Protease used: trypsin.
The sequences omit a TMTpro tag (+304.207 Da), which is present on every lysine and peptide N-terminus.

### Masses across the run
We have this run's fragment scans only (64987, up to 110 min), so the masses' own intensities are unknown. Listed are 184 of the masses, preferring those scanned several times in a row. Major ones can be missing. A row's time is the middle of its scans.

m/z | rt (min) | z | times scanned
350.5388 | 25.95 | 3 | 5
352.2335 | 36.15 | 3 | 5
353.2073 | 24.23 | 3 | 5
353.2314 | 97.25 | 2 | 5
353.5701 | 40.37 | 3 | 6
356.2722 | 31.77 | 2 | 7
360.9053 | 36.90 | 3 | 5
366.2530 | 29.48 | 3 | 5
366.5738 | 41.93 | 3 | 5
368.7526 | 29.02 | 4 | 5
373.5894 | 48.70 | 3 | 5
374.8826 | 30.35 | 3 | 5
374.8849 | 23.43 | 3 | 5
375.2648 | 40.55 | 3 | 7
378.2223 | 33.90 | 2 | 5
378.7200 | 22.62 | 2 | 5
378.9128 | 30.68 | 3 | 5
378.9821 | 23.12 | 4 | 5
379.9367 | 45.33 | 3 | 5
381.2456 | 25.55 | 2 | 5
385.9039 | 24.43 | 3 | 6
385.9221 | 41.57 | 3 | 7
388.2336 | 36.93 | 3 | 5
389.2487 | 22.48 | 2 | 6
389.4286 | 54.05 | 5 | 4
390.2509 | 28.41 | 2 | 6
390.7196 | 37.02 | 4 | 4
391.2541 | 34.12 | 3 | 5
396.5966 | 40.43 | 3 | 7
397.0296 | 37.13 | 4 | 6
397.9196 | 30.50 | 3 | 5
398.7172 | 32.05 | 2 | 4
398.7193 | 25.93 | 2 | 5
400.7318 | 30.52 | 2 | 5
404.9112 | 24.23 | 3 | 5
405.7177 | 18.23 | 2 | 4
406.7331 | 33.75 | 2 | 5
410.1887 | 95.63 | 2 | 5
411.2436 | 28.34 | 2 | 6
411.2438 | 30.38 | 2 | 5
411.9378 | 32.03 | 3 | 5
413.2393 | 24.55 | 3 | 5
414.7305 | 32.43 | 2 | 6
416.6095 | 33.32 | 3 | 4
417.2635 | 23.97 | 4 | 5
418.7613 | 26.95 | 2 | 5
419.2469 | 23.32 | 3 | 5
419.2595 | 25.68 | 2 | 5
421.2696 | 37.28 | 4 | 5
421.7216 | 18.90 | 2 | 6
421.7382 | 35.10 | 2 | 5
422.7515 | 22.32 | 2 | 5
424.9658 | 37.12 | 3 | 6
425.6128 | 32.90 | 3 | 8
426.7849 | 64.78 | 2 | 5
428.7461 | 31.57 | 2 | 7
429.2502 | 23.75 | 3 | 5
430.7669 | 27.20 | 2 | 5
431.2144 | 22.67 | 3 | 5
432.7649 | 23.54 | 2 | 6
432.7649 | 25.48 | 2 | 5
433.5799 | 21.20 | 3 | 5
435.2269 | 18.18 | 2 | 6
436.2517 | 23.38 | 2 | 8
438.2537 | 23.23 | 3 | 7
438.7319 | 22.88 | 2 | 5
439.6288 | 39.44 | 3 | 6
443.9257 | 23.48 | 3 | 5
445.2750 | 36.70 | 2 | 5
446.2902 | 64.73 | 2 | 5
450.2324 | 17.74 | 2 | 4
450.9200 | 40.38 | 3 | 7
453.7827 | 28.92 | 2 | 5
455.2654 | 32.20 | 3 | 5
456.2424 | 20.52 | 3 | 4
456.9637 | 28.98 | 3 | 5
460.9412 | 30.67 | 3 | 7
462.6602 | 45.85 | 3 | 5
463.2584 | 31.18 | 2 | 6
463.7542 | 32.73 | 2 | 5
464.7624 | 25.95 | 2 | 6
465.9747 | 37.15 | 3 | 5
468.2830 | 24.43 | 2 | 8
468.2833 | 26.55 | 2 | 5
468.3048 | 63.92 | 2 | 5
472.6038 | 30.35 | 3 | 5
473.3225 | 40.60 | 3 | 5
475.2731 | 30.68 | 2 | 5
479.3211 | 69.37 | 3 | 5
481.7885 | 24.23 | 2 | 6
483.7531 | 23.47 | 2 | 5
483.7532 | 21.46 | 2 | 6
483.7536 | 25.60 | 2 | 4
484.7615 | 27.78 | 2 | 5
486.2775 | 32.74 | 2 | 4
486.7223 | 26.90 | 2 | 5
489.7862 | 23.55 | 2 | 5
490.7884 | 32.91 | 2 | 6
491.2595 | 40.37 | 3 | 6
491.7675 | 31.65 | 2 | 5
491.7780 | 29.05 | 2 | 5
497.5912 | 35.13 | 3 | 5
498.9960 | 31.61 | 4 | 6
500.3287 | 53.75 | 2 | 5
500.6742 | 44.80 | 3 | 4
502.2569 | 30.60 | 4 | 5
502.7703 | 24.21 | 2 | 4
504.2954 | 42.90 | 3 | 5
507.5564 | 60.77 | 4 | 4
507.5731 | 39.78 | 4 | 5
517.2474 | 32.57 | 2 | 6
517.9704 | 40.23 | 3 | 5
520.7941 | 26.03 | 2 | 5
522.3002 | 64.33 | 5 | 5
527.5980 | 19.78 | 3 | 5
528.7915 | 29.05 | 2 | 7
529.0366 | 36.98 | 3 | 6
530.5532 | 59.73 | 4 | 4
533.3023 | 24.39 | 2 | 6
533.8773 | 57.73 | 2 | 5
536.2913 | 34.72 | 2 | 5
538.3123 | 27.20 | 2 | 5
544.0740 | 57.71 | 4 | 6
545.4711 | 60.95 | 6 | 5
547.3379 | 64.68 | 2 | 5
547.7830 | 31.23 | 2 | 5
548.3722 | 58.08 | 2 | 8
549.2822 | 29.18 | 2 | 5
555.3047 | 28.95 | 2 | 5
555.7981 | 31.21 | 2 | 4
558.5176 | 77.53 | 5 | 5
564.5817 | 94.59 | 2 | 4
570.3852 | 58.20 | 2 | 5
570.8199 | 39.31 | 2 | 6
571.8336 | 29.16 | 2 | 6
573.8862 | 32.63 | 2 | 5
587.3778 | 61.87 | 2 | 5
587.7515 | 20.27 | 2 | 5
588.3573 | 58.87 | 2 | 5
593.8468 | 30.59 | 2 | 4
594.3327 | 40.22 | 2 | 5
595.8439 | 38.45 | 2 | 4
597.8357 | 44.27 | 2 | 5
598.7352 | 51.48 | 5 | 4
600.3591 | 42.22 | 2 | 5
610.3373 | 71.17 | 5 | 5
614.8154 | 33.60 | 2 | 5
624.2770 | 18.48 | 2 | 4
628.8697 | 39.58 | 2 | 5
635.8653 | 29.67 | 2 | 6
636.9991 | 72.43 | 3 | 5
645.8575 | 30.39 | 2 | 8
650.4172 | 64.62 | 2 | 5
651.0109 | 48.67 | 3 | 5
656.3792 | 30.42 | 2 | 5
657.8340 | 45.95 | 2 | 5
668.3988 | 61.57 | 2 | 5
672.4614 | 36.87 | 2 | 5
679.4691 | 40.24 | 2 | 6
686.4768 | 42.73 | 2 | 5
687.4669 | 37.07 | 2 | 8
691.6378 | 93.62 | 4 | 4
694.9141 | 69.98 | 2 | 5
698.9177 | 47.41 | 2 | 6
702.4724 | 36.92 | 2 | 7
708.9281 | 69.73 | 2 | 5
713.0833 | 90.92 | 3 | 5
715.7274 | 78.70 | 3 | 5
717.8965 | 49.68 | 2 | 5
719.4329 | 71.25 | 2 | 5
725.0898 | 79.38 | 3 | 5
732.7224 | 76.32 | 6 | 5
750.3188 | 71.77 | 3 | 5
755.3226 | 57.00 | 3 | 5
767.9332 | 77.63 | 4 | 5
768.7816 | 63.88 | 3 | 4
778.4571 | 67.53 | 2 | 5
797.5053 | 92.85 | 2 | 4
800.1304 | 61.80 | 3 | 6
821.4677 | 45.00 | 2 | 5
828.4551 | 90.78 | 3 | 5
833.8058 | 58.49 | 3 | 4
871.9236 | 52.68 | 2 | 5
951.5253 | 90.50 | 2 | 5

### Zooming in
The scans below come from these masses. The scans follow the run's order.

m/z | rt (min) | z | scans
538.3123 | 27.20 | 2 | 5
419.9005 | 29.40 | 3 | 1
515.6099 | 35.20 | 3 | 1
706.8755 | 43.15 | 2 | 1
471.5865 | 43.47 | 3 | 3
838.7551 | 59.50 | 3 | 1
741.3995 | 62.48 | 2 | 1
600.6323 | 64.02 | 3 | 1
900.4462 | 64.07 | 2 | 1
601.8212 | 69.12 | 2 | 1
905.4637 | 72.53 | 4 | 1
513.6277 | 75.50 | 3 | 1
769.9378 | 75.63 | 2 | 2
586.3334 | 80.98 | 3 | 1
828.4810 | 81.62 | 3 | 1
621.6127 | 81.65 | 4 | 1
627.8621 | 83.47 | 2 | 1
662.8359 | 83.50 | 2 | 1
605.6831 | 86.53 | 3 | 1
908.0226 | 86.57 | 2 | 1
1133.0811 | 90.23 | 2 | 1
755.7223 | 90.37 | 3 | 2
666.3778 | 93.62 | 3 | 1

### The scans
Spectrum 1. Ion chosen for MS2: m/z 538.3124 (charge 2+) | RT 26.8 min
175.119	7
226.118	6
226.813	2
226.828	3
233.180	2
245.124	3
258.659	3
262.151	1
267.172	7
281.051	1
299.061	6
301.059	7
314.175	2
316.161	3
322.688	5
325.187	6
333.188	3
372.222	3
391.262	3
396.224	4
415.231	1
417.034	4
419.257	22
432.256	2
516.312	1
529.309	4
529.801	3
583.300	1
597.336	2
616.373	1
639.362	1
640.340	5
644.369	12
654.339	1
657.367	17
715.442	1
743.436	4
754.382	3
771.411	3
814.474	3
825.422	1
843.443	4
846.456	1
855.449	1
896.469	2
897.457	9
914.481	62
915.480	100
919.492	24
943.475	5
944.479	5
ID: NPQVASR, confident
Ions assigned: 175.12 (y(1)), 245.12 (y(2)-NH3), 262.15 (y(2)), 316.16 (y(3)-NH3), 325.19 (internal-PQV), 333.19 (y(3)), 391.26 (a(1)), 396.22 (internal-PQVA), 415.23 (y(4)-NH3), 419.26 (b(1)), 432.26 (y(4)), 516.31 (b(2)), 529.31 (precursor-H2O++), 529.80 (precursor-NH3++), 616.37 (a(3)), 639.36 (y(6)-H2O), 640.34 (y(6)-NH3), 644.37 (b(3)), 657.37 (y(6)), 715.44 (a(4)), 743.44 (b(4)), 814.47 (b(5))

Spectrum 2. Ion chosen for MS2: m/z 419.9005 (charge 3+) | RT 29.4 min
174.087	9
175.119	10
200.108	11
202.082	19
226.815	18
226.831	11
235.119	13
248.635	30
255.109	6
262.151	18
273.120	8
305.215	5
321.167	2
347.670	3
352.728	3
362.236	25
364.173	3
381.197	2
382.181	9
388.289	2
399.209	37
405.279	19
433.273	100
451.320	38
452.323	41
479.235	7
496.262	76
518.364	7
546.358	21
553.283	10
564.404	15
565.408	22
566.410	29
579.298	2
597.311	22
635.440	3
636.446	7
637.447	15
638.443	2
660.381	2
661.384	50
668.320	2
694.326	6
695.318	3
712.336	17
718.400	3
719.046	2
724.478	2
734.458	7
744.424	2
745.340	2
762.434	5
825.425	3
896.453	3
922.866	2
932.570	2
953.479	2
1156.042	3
ID: GAIN(deam)TPHSR, confident
Ions assigned: 175.12 (y(1)), 200.11 (y(3)++), 235.12 (internal-PH), 248.64 (y(4)++), 262.15 (y(2)), 305.22 (cleaved tag), 347.67 (y(6)-H2O++), 362.24 (b(1)), 381.20 (y(3)-H2O), 382.18 (y(3)-NH3), 399.21 (y(3)), 405.28 (a(2)), 433.27 (b(2)), 479.24 (y(4)-NH3), 496.26 (y(4)), 518.36 (a(3)), 546.36 (b(3)), 579.30 (y(5)-H2O), 597.31 (y(5)), 661.38 (b(4)), 694.33 (y(6)-H2O), 712.34 (y(6)), 744.42 (b(5)-H2O), 762.43 (b(5)), 825.43 (y(7)), 896.45 (y(8))

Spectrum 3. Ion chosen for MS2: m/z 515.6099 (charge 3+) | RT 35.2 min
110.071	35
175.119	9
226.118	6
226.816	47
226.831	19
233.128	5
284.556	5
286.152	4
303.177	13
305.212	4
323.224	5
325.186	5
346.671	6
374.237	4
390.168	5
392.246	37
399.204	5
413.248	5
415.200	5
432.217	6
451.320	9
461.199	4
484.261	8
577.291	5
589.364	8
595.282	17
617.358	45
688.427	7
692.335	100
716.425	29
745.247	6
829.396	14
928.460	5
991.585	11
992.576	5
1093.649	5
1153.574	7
ID: SPQVHPYEAGR, confident
Ions assigned: 110.07 (imm(H)), 175.12 (y(1)), 226.12 (internal-PQ), 286.15 (y(3)-NH3), 303.18 (y(3)), 305.21 (cleaved tag), 325.19 (internal-PQV), 346.67 (y(6)++), 390.17 (internal-PYE), 392.25 (b(1)), 415.20 (y(7)++), 432.22 (y(4)), 461.20 (internal-PYEA), 577.29 (y(10)++), 589.36 (a(3)), 595.28 (y(5)), 617.36 (b(3)), 688.43 (a(4)), 692.34 (y(6)), 716.43 (b(4)), 829.40 (y(7)), 928.46 (y(8)), 1153.57 (y(10))

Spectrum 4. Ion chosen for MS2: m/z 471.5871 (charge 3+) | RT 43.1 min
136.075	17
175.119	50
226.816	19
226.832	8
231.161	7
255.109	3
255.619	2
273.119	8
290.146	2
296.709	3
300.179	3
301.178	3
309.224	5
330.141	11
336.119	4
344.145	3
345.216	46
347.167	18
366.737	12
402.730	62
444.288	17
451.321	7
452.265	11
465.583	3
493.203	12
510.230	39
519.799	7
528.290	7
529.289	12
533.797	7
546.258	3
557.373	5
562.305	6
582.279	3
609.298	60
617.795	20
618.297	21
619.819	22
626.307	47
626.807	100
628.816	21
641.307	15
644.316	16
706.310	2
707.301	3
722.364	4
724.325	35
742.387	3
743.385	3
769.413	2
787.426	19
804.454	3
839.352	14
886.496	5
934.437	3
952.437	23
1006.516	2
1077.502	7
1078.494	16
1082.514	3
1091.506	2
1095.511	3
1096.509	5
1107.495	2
ID: RLDDVYGDR, confident
Ions assigned: 136.08 (imm(Y)), 175.12 (y(1)), 231.16 (b(1)++), 255.62 (y(4)++), 273.12 (y(2)-NH3), 290.15 (y(2)), 330.14 (y(3)-NH3), 336.12 (internal-YGD), 344.15 (internal-LDD), 345.22 (b(3)++), 347.17 (y(3)), 402.73 (b(4)++), 452.27 (b(5)++), 465.58 (precursor-H2O+++), 493.20 (y(4)-NH3), 510.23 (y(4)), 533.80 (b(6)++), 557.37 (b(2)-NH3), 562.31 (b(7)++), 609.30 (y(5)), 619.82 (b(8)++), 706.31 (y(6)-H2O), 707.30 (y(6)-NH3), 724.33 (y(6)), 787.43 (b(4)-NH3), 804.45 (b(4)), 839.35 (y(7)), 886.50 (b(5)-NH3), 952.44 (y(8))

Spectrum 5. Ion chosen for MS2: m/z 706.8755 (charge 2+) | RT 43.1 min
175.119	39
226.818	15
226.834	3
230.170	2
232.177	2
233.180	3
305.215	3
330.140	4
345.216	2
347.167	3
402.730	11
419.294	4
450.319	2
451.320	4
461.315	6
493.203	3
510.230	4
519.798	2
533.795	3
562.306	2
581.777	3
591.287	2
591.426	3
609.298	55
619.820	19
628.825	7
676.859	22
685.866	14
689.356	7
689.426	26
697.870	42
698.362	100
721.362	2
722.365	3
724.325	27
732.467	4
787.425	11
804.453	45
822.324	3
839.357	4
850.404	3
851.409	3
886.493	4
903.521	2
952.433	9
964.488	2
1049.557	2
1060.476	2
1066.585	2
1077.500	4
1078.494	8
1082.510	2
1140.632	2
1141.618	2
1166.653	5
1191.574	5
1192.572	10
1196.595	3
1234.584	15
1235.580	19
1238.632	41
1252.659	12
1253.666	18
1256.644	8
The same neutral mass as scan 4, in a different charge state and at about the same time. Recurring here: scan 4's b(8)++, y(1), y(3), y(4), y(5), y(6), y(7) and y(8).
ID: RLDDVYGDR, confident
Ions assigned: 175.12 (y(1)), 305.22 (cleaved tag), 330.14 (y(3)-NH3), 347.17 (y(3)), 402.73 (b(4)++), 461.32 (b(1)), 493.20 (y(4)-NH3), 510.23 (y(4)), 533.80 (b(6)++), 562.31 (b(7)++), 591.29 (y(5)-H2O), 609.30 (y(5)), 619.82 (b(8)++), 689.43 (b(3)), 697.87 (precursor-H2O++), 698.36 (precursor-NH3++), 724.33 (y(6)), 787.43 (b(4)-NH3), 804.45 (b(4)), 822.32 (y(7)-NH3), 839.36 (y(7)), 886.49 (b(5)-NH3), 903.52 (b(5)), 952.43 (y(8)), 1049.56 (b(6)-NH3), 1066.59 (b(6)), 1238.63 (b(8))

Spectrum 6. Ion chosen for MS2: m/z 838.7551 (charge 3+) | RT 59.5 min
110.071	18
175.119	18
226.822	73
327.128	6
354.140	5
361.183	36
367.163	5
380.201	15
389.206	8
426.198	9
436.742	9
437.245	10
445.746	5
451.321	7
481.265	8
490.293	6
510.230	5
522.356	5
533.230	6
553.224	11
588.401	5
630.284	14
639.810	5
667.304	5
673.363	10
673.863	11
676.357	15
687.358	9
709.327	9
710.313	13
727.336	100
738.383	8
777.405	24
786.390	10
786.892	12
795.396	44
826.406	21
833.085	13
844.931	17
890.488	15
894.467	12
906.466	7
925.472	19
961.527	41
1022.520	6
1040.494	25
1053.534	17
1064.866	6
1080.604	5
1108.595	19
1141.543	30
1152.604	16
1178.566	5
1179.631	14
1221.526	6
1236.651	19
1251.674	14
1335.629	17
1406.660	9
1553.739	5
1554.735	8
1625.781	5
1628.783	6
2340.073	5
ID: GQGETLAFAGHTDVVPPGDADR, confident
Ions assigned: 110.07 (imm(H)), 175.12 (y(1)), 354.14 (internal-HTD), 361.18 (y(3)), 367.16 (internal-PPGD), 490.29 (b(2)), 533.23 (y(5)), 553.22 (internal-PPGDAD), 630.28 (y(6)), 639.81 (y(12)++), 676.36 (b(4)), 687.36 (b(11)++), 709.33 (y(7)-H2O), 710.31 (y(7)-NH3), 727.34 (y(7)), 777.41 (b(5)), 786.39 (b(13)-H2O++), 786.89 (b(13)-H2O++ iso1), 795.40 (b(13)++), 826.41 (y(8)), 833.09 (precursor-NH3+++), 844.93 (b(14)++), 890.49 (b(6)), 894.47 (b(15)++), 925.47 (y(9)), 961.53 (b(7)), 1040.49 (y(10)), 1080.60 (a(8)), 1108.60 (b(8)), 1141.54 (y(11)), 1179.63 (b(9)), 1236.65 (b(10)), 1335.63 (y(13)), 1406.66 (y(14)), 1553.74 (y(15)), 1554.74 (y(15) iso1)

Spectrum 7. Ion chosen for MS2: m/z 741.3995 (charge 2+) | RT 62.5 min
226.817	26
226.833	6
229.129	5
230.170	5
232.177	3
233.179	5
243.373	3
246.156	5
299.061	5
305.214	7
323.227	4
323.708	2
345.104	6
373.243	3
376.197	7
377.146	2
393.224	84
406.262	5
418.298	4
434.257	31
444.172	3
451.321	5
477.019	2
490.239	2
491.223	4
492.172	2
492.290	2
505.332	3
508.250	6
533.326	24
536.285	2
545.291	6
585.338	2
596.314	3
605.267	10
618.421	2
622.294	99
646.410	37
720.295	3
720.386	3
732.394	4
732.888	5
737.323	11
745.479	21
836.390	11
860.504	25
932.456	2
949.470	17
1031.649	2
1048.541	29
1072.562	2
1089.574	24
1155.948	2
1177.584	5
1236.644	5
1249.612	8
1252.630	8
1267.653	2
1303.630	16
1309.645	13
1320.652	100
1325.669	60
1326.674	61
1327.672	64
ID: EVLVDNDFAR, confident
Ions assigned: 229.13 (y(2)-NH3), 246.16 (y(2)), 305.21 (cleaved tag), 345.10 (internal-DND), 376.20 (y(3)-NH3), 377.15 (internal-NDF), 393.22 (y(3)), 406.26 (a(1)), 434.26 (b(1)), 444.17 (internal-VDND), 490.24 (y(4)-H2O), 491.22 (y(4)-NH3), 492.17 (internal-DNDF), 505.33 (a(2)), 508.25 (y(4)), 533.33 (b(2)), 605.27 (y(5)-NH3), 622.29 (y(5)), 646.41 (b(3)), 720.30 (y(6)-NH3), 732.39 (precursor-H2O++), 732.89 (precursor-NH3++), 737.32 (y(6)), 745.48 (b(4)), 836.39 (y(7)), 860.50 (b(5)), 932.46 (y(8)-NH3), 949.47 (y(8)), 1048.54 (y(9)), 1089.57 (b(7)), 1236.64 (b(8))

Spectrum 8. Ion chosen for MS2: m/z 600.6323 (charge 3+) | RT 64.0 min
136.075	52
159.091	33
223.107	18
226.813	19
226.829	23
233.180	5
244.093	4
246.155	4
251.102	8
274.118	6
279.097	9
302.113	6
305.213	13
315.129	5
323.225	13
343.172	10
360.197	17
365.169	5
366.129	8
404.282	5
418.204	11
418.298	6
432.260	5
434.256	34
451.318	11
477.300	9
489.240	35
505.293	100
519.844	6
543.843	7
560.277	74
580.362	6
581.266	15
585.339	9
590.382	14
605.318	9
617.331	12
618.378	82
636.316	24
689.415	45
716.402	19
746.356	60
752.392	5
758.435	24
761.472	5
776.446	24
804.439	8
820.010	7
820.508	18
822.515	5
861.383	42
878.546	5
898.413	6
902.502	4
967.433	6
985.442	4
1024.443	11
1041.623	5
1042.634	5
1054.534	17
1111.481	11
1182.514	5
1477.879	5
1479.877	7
ID: EAIASYDWAENAR, confident
Ions assigned: 136.08 (imm(Y)), 159.09 (imm(W)), 223.11 (internal-SY-CO), 244.09 (internal-EN), 246.16 (y(2)), 251.10 (internal-SY), 274.12 (internal-DW-CO), 279.10 (internal-YD), 302.11 (internal-DW), 305.21 (cleaved tag), 315.13 (internal-AEN), 343.17 (y(3)-NH3), 360.20 (y(3)), 365.17 (y(6)-NH3++), 366.13 (internal-SYD), 434.26 (b(1)), 477.30 (a(2)), 489.24 (y(4)), 505.29 (b(2)), 560.28 (y(5)), 590.38 (a(3)), 618.38 (b(3)), 689.42 (b(4)), 746.36 (y(6)), 758.44 (b(5)-H2O), 776.45 (b(5)), 861.38 (y(7)), 1024.44 (y(8)), 1054.53 (b(7)), 1111.48 (y(9)), 1182.51 (y(10))
Probably co-isolated: SEDFDSVVNTNLR (3+, m/z 600.64): 617.33 (y(5)), 636.32 (b(3)), 716.40 (y(6)), 898.41 (b(5)), 902.50 (y(8)), 985.44 (b(6))

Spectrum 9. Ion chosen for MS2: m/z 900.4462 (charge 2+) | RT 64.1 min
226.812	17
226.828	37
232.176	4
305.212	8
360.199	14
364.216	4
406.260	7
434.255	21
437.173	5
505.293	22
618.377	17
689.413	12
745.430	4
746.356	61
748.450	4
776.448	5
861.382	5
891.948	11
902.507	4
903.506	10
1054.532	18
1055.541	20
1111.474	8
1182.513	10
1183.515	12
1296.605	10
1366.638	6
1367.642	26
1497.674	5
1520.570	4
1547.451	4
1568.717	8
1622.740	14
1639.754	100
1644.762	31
The same neutral mass as scan 8, at another charge and at about the same time. Recurring here: that scan's b(4), b(5), b(7), y(3), y(6), y(7), y(9) and y(10).
ID: EAIASYDWAENAR, confident
Ions assigned: 305.21 (cleaved tag), 360.20 (y(3)), 406.26 (a(1)), 434.26 (b(1)), 505.29 (b(2)), 618.38 (b(3)), 689.41 (b(4)), 746.36 (y(6)), 748.45 (a(5)), 776.45 (b(5)), 861.38 (y(7)), 1054.53 (b(7)), 1055.54 (b(7) iso1), 1111.47 (y(9)), 1182.51 (y(10)), 1183.52 (y(10) iso1), 1366.64 (y(12))

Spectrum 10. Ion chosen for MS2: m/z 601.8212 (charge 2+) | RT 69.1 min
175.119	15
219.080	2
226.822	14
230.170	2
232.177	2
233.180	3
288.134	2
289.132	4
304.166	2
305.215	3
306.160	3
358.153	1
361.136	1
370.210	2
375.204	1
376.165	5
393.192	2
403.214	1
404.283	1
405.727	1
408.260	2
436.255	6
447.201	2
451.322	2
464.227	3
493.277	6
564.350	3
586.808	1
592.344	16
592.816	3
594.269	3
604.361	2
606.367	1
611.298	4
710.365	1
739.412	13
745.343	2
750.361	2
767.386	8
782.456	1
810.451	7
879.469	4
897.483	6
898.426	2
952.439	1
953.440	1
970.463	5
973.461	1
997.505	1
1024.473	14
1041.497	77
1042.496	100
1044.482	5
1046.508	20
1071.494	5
ID: MGVFASMR, confident
Ions assigned: 175.12 (y(1)), 289.13 (y(2)-NH3), 304.17 (internal-GVF), 305.22 (cleaved tag), 306.16 (y(2)), 375.20 (internal-GVFA), 376.17 (y(3)-NH3), 393.19 (y(3)), 408.26 (a(1)), 436.26 (b(1)), 447.20 (y(4)-NH3), 464.23 (y(4)), 493.28 (b(2)), 564.35 (a(3)), 592.34 (b(3)), 592.82 (precursor-H2O++), 594.27 (y(5)-NH3), 611.30 (y(5)), 710.37 (y(6)), 739.41 (b(4)), 750.36 (y(7)-NH3), 767.39 (y(7)), 782.46 (a(5)), 810.45 (b(5)), 879.47 (b(6)-H2O), 897.48 (b(6))

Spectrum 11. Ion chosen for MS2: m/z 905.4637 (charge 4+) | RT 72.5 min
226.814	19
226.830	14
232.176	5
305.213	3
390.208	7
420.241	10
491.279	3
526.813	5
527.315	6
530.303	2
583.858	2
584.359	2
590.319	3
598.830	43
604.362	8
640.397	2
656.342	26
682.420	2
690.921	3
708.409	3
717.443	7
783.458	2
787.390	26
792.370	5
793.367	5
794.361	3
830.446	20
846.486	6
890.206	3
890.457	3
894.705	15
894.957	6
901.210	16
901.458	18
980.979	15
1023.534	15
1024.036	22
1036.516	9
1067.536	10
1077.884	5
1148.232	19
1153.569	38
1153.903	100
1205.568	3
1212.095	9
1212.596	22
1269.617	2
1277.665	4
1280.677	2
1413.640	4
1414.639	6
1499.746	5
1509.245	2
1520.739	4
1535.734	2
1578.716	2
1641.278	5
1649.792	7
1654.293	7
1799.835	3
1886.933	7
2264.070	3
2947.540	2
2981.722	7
ID: DALLENVTVREDGTIDFDDGSKTENTR, confident
Ions assigned: 305.21 (cleaved tag), 390.21 (y(3)), 420.24 (b(1)), 491.28 (b(2)), 590.32 (y(8)-NH3++), 598.83 (y(8)++), 604.36 (b(3)), 656.34 (y(9)++), 708.41 (b(10)++), 717.44 (b(4)), 787.39 (y(11)++), 830.45 (b(12)++), 846.49 (b(5)), 901.21 (precursor-NH3++++), 901.46 (precursor-NH3++++ iso1), 1023.53 (b(16)++), 1024.04 (b(16)++ iso1), 1212.10 (b(19)++), 1212.60 (b(19)++ iso1)

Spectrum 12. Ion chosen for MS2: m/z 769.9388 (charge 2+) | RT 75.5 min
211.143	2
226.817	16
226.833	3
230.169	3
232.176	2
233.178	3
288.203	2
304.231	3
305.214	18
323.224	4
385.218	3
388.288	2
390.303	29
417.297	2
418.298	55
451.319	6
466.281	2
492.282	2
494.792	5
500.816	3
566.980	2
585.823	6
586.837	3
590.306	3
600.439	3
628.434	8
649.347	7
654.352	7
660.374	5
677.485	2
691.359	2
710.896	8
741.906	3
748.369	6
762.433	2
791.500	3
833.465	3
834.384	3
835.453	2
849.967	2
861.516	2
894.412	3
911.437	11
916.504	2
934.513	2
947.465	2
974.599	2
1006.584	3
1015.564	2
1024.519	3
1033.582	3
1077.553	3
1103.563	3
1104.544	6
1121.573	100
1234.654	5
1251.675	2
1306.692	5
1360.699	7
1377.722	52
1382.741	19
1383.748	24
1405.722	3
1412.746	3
ID: LPIYGTGMNIR, confident
Ions assigned: 211.14 (internal-PI), 288.20 (y(2)), 305.21 (cleaved tag), 385.22 (y(3)-NH3), 390.30 (a(1)), 418.30 (b(1)), 590.31 (y(5)), 600.44 (a(3)), 628.43 (b(3)), 691.36 (y(6)), 748.37 (y(7)), 791.50 (b(4)), 894.41 (y(8)-NH3), 911.44 (y(8)), 1006.58 (b(7)), 1024.52 (y(9)), 1103.56 (y(10)-H2O), 1104.54 (y(10)-NH3), 1121.57 (y(10)), 1234.65 (b(9)-NH3), 1251.68 (b(9))

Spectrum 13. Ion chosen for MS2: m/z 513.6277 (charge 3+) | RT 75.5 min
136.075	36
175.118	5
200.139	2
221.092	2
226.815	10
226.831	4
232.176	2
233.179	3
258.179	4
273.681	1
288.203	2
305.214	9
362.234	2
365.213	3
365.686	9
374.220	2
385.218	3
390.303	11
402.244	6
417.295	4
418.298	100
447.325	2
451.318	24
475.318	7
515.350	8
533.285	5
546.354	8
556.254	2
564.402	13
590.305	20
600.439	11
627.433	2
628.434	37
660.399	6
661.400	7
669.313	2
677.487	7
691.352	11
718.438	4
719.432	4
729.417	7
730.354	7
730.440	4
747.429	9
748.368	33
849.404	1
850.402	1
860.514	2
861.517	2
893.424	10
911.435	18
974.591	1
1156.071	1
The same neutral mass as scan 12, in a different charge state and at about the same time. Recurring here: that scan's b(1), b(3), y(2), y(5), y(6), y(7) and y(8).
ID: LPIYGTGMNIR, confident
Ions assigned: 136.08 (imm(Y)), 175.12 (y(1)), 221.09 (internal-YG), 288.20 (y(2)), 305.21 (cleaved tag), 365.69 (y(7)-H2O++), 385.22 (y(3)-NH3), 390.30 (a(1)), 402.24 (y(3)), 418.30 (b(1)), 515.35 (b(2)), 533.29 (y(4)), 590.31 (y(5)), 600.44 (a(3)), 628.43 (b(3)), 691.35 (y(6)), 748.37 (y(7)), 893.42 (y(8)-H2O), 911.44 (y(8))
Probably co-isolated: GIANSILIK (3+, m/z 513.00): 451.32 (y(1)), 475.32 (b(2)), 546.35 (b(3)), 564.40 (y(2)), 660.40 (b(4)), 677.49 (y(3)), 747.43 (b(5)), 860.51 (b(6))

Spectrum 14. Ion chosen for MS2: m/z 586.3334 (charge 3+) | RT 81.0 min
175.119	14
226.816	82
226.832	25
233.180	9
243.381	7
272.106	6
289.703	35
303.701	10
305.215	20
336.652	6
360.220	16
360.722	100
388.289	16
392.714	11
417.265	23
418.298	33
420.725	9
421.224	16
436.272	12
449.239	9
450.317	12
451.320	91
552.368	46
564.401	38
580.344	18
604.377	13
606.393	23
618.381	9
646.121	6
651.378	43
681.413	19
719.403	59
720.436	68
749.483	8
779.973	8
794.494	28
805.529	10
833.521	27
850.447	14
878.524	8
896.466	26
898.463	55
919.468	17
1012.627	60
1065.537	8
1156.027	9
ID: LWDMSAGQLK, probable
Ions assigned: 305.22 (cleaved tag), 418.30 (b(1)), 451.32 (y(1)), 564.40 (y(2)), 604.38 (b(2)), 719.40 (b(3)), 749.48 (y(4)), 850.45 (b(4)), 919.47 (b(5)-H2O), 1065.54 (b(7))

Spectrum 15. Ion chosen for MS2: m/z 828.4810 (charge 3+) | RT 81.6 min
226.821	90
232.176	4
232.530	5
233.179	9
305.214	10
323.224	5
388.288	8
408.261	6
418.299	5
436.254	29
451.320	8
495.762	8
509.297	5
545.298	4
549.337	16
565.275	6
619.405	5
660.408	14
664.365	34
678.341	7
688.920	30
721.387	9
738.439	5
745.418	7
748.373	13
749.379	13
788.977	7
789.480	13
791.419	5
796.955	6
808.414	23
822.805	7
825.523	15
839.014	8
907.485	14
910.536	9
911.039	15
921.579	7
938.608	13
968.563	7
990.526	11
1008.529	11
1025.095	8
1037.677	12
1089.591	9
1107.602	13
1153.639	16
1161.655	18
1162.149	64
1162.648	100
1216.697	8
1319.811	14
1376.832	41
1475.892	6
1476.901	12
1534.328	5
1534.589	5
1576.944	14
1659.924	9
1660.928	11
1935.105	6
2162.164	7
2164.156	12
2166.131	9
ID: MIDGSVTVGPNAVLAFKR, confident
Ions assigned: 305.21 (cleaved tag), 408.26 (a(1)), 436.25 (b(1)), 549.34 (b(2)), 660.41 (y(9)++), 664.37 (b(3)), 688.92 (y(10)++), 721.39 (b(4)), 788.98 (y(12)++), 808.41 (b(5)), 822.81 (precursor-NH3+++), 825.52 (y(4)), 907.49 (b(6)), 910.54 (y(15)++), 911.04 (y(15)++ iso1), 921.58 (y(5)-NH3), 938.61 (y(5)), 990.53 (b(7)-H2O), 1008.53 (b(7)), 1037.68 (y(6)), 1089.59 (b(8)-H2O), 1107.60 (b(8)), 1319.81 (y(9)), 1376.83 (y(10)), 1475.89 (y(11)), 1576.94 (y(12)), 1935.11 (y(16))

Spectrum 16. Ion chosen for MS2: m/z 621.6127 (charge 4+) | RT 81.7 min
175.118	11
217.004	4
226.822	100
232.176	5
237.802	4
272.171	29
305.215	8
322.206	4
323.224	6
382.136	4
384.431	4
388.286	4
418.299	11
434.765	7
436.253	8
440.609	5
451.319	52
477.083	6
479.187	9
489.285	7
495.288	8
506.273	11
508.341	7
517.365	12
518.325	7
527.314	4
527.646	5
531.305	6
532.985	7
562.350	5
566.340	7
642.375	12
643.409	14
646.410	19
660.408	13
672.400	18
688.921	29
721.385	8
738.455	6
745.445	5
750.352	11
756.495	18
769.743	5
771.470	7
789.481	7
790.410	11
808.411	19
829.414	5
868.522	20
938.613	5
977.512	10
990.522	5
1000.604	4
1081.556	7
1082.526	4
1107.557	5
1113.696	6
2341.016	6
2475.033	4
Same neutral mass as scan 15, in a different charge state and at about the same time. The peaks in common include that scan's b(1), b(4), b(5), y(5), y(9)++ and y(10)++.
ID: MIDGSVTVGPNAVLAFKR, probable
Ions assigned: 175.12 (y(1)), 305.22 (cleaved tag), 436.25 (b(1)), 440.61 (y(9)+++), 660.41 (y(9)++), 688.92 (y(10)++), 721.39 (b(4)), 738.46 (y(11)++), 790.41 (b(5)-H2O), 808.41 (b(5)), 938.61 (y(5)), 990.52 (b(7)-H2O)

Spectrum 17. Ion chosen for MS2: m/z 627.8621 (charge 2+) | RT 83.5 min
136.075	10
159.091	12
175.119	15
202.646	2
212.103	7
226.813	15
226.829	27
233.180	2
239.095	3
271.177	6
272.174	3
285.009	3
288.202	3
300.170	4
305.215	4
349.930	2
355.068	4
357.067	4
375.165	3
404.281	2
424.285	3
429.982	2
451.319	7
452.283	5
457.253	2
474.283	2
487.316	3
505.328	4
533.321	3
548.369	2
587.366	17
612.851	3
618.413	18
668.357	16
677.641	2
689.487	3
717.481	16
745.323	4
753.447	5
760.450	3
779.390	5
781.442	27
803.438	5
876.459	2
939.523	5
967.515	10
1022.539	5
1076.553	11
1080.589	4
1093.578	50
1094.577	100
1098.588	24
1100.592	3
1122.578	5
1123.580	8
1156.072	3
ID: FSELWLR, confident
Ions assigned: 159.09 (imm(W)), 175.12 (y(1)), 271.18 (y(2)-NH3), 288.20 (y(2)), 305.22 (cleaved tag), 424.29 (a(1)), 452.28 (b(1)), 457.25 (y(3)-NH3), 474.28 (y(3)), 587.37 (y(4)), 668.36 (b(3)), 753.45 (a(4)), 781.44 (b(4)), 803.44 (y(6)), 939.52 (a(5)), 967.52 (b(5))

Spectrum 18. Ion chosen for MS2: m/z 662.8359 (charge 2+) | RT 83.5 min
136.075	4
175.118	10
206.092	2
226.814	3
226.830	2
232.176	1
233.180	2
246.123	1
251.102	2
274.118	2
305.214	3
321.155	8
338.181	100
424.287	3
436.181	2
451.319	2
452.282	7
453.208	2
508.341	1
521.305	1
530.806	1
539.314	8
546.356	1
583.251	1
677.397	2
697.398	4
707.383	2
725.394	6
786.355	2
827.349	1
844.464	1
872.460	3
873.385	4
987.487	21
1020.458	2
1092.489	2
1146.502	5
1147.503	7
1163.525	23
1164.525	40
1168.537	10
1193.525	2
ID: FSWFDYR, confident
Ions assigned: 136.08 (imm(Y)), 175.12 (y(1)), 246.12 (internal-SW-CO), 274.12 (internal-SW), 305.21 (cleaved tag), 321.16 (y(2)-NH3), 338.18 (y(2)), 424.29 (a(1)), 436.18 (y(3)-NH3), 452.28 (b(1)), 453.21 (y(3)), 521.31 (b(2)-H2O), 539.31 (b(2)), 583.25 (y(4)-NH3), 697.40 (a(3)), 707.38 (b(3)-H2O), 725.39 (b(3)), 786.36 (y(5)), 844.46 (a(4)), 872.46 (b(4)), 873.39 (y(6)), 987.49 (b(5))

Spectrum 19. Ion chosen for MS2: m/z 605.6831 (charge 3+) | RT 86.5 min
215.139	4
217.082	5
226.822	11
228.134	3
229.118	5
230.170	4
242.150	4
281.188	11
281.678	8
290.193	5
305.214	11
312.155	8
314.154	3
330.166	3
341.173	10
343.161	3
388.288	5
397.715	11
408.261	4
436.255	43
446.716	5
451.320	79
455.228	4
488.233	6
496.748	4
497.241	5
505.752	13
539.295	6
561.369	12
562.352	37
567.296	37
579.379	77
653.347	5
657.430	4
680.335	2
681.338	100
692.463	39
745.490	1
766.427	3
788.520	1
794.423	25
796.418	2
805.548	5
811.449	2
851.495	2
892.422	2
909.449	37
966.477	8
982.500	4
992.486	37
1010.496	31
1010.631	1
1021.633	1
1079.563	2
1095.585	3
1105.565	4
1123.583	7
ID: MMNLDTLLQK, confident
Ions assigned: 215.14 (internal-TL), 217.08 (internal-DT), 228.13 (internal-NL), 229.12 (internal-LD), 242.15 (internal-LQ), 281.68 (y(2)-NH3++), 290.19 (y(2)++), 305.21 (cleaved tag), 312.16 (internal-LDT-H2O), 330.17 (internal-LDT), 343.16 (internal-NLD), 408.26 (a(1)), 436.26 (b(1)), 451.32 (y(1)), 561.37 (y(2)-H2O), 562.35 (y(2)-NH3), 567.30 (b(2)), 579.38 (y(2)), 653.35 (a(3)), 681.34 (b(3)), 692.46 (y(3)), 766.43 (a(4)), 788.52 (y(4)-NH3), 794.42 (b(4)), 805.55 (y(4)), 892.42 (b(5)-NH3), 909.45 (b(5)), 982.50 (a(6)), 992.49 (b(6)-H2O), 1010.50 (b(6)), 1095.59 (a(7)), 1105.57 (b(7)-H2O), 1123.58 (b(7))

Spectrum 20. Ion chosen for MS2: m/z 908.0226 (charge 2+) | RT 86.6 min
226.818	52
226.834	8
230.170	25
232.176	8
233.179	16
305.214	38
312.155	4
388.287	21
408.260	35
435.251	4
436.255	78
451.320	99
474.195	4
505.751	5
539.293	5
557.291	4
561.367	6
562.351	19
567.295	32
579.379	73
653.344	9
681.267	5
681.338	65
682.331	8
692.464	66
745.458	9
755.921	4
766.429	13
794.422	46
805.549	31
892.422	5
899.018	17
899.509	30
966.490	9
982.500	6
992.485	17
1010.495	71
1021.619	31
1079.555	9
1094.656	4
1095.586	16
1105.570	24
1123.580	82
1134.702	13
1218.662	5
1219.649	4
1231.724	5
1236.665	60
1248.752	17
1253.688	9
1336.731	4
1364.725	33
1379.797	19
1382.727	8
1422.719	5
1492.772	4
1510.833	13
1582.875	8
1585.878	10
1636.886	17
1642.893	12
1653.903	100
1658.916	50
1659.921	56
The same neutral mass as scan 19, at another charge and at about the same time. Shared peaks include that scan's b(3), b(4), b(6), b(7), y(1), y(2), y(3) and y(4).
ID: MMNLDTLLQK, confident
Ions assigned: 305.21 (cleaved tag), 408.26 (a(1)), 436.26 (b(1)), 451.32 (y(1)), 561.37 (y(2)-H2O), 562.35 (y(2)-NH3), 567.30 (b(2)), 579.38 (y(2)), 653.34 (a(3)), 681.34 (b(3)), 692.46 (y(3)), 766.43 (a(4)), 794.42 (b(4)), 805.55 (y(4)), 892.42 (b(5)-NH3), 899.02 (precursor-H2O++), 899.51 (precursor-NH3++), 982.50 (a(6)), 992.49 (b(6)-H2O), 1010.50 (b(6)), 1021.62 (y(6)), 1095.59 (a(7)), 1105.57 (b(7)-H2O), 1123.58 (b(7)), 1134.70 (y(7)), 1218.66 (b(8)-H2O), 1219.65 (b(8)-NH3), 1231.72 (y(8)-NH3), 1236.67 (b(8)), 1248.75 (y(8)), 1336.73 (a(9)), 1364.73 (b(9)), 1379.80 (y(9))

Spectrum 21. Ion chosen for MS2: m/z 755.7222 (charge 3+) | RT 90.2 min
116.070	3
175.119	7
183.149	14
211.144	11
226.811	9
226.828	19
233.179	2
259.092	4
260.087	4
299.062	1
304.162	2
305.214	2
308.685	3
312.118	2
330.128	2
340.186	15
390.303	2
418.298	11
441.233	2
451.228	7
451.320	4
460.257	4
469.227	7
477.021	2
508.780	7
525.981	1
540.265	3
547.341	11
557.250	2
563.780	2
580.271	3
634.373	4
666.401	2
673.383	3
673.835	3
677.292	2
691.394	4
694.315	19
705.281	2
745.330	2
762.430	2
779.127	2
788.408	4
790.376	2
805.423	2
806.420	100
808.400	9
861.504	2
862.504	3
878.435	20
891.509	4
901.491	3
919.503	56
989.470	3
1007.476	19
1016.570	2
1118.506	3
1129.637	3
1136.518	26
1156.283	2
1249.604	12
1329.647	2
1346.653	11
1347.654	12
ID: LESGDLPLEEALNEFER, confident
Ions assigned: 175.12 (y(1)), 183.15 (internal-LP-CO), 211.14 (internal-LP), 259.09 (internal-EE), 260.09 (internal-SGD), 304.16 (y(2)), 305.21 (cleaved tag), 312.12 (internal-EEA-H2O), 330.13 (internal-EEA), 340.19 (internal-PLE), 390.30 (a(1)), 418.30 (b(1)), 451.23 (y(3)), 469.23 (internal-PLEE), 540.27 (internal-PLEEA), 547.34 (b(2)), 580.27 (y(4)), 634.37 (b(3)), 673.38 (b(4)-H2O), 673.84 (y(11)++), 677.29 (y(5)-NH3), 691.39 (b(4)), 694.32 (y(5)), 788.41 (b(5)-H2O), 790.38 (y(6)-NH3), 806.42 (b(5)), 878.44 (y(7)), 891.51 (a(6)), 901.49 (b(6)-H2O), 919.50 (b(6)), 989.47 (y(8)-H2O), 1007.48 (y(8)), 1118.51 (y(9)-H2O), 1129.64 (b(8)), 1136.52 (y(9)), 1249.60 (y(10)), 1346.65 (y(11)), 1347.65 (y(11) iso1)

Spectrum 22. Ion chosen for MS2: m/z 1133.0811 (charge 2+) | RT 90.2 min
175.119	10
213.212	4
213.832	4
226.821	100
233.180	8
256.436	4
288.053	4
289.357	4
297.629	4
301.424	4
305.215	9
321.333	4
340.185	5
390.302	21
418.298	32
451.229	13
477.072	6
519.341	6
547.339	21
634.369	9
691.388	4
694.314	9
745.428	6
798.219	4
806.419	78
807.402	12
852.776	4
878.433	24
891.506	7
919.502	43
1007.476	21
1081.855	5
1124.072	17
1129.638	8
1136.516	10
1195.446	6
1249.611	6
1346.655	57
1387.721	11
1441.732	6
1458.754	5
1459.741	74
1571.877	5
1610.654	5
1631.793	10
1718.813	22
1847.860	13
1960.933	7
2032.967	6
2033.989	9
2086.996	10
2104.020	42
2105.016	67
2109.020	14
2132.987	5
Same neutral mass as scan 21, at another charge and at about the same time. The peaks in common include that scan's y(1), y(3), y(5), y(7), y(8), y(9), y(10) and y(11).
ID: LESGDLPLEEALNEFER, confident
Ions assigned: 175.12 (y(1)), 305.22 (cleaved tag), 340.19 (internal-PLE), 390.30 (a(1)), 418.30 (b(1)), 451.23 (y(3)), 519.34 (a(2)), 547.34 (b(2)), 634.37 (b(3)), 691.39 (b(4)), 694.31 (y(5)), 806.42 (b(5)), 807.40 (y(6)), 878.43 (y(7)), 891.51 (a(6)), 919.50 (b(6)), 1007.48 (y(8)), 1124.07 (precursor-H2O++), 1129.64 (b(8)), 1136.52 (y(9)), 1249.61 (y(10)), 1346.66 (y(11)), 1387.72 (b(10)), 1441.73 (y(12)-H2O), 1458.75 (b(11)), 1459.74 (y(12)), 1631.79 (y(14)), 1718.81 (y(15)), 1847.86 (y(16))

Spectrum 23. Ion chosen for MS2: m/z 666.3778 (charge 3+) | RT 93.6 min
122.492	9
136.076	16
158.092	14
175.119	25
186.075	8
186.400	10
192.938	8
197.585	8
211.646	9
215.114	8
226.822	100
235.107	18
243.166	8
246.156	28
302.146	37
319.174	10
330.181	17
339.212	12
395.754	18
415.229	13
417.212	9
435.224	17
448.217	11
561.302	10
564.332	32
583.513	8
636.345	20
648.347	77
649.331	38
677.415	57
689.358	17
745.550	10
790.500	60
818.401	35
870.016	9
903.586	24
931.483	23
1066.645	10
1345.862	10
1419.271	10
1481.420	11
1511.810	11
ID: TSAILLYLEQLSDAR, confident
Ions assigned: 136.08 (imm(Y)), 158.09 (y(1)-NH3), 175.12 (y(1)), 246.16 (y(2)), 448.22 (y(4)), 561.30 (y(5)), 564.33 (b(3)), 677.42 (b(4)), 689.36 (y(6)), 790.50 (b(5)), 818.40 (y(7)), 903.59 (b(6)), 931.48 (y(8)), 1066.65 (b(7))

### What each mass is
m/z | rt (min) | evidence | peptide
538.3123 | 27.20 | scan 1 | NPQVASR
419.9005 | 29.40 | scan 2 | GAIN(deam)TPHSR
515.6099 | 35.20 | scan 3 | SPQVHPYEAGR
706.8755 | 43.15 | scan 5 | RLDDVYGDR
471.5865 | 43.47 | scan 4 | RLDDVYGDR
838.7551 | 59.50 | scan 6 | GQGETLAFAGHTDVVPPGDADR
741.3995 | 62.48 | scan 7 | EVLVDNDFAR
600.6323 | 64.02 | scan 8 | EAIASYDWAENAR
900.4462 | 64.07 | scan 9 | EAIASYDWAENAR
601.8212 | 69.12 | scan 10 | MGVFASMR
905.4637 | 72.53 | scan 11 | DALLENVTVREDGTIDFDDGSKTENTR
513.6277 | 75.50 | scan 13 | LPIYGTGMNIR
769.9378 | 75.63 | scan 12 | LPIYGTGMNIR
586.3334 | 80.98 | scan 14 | LWDMSAGQLK
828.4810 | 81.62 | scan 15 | MIDGSVTVGPNAVLAFKR
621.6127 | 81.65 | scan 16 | MIDGSVTVGPNAVLAFKR
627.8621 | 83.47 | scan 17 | FSELWLR
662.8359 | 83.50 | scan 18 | FSWFDYR
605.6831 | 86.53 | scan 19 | MMNLDTLLQK
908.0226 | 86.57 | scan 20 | MMNLDTLLQK
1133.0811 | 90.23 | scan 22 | LESGDLPLEEALNEFER
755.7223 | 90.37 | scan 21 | LESGDLPLEEALNEFER
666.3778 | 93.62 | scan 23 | TSAILLYLEQLSDAR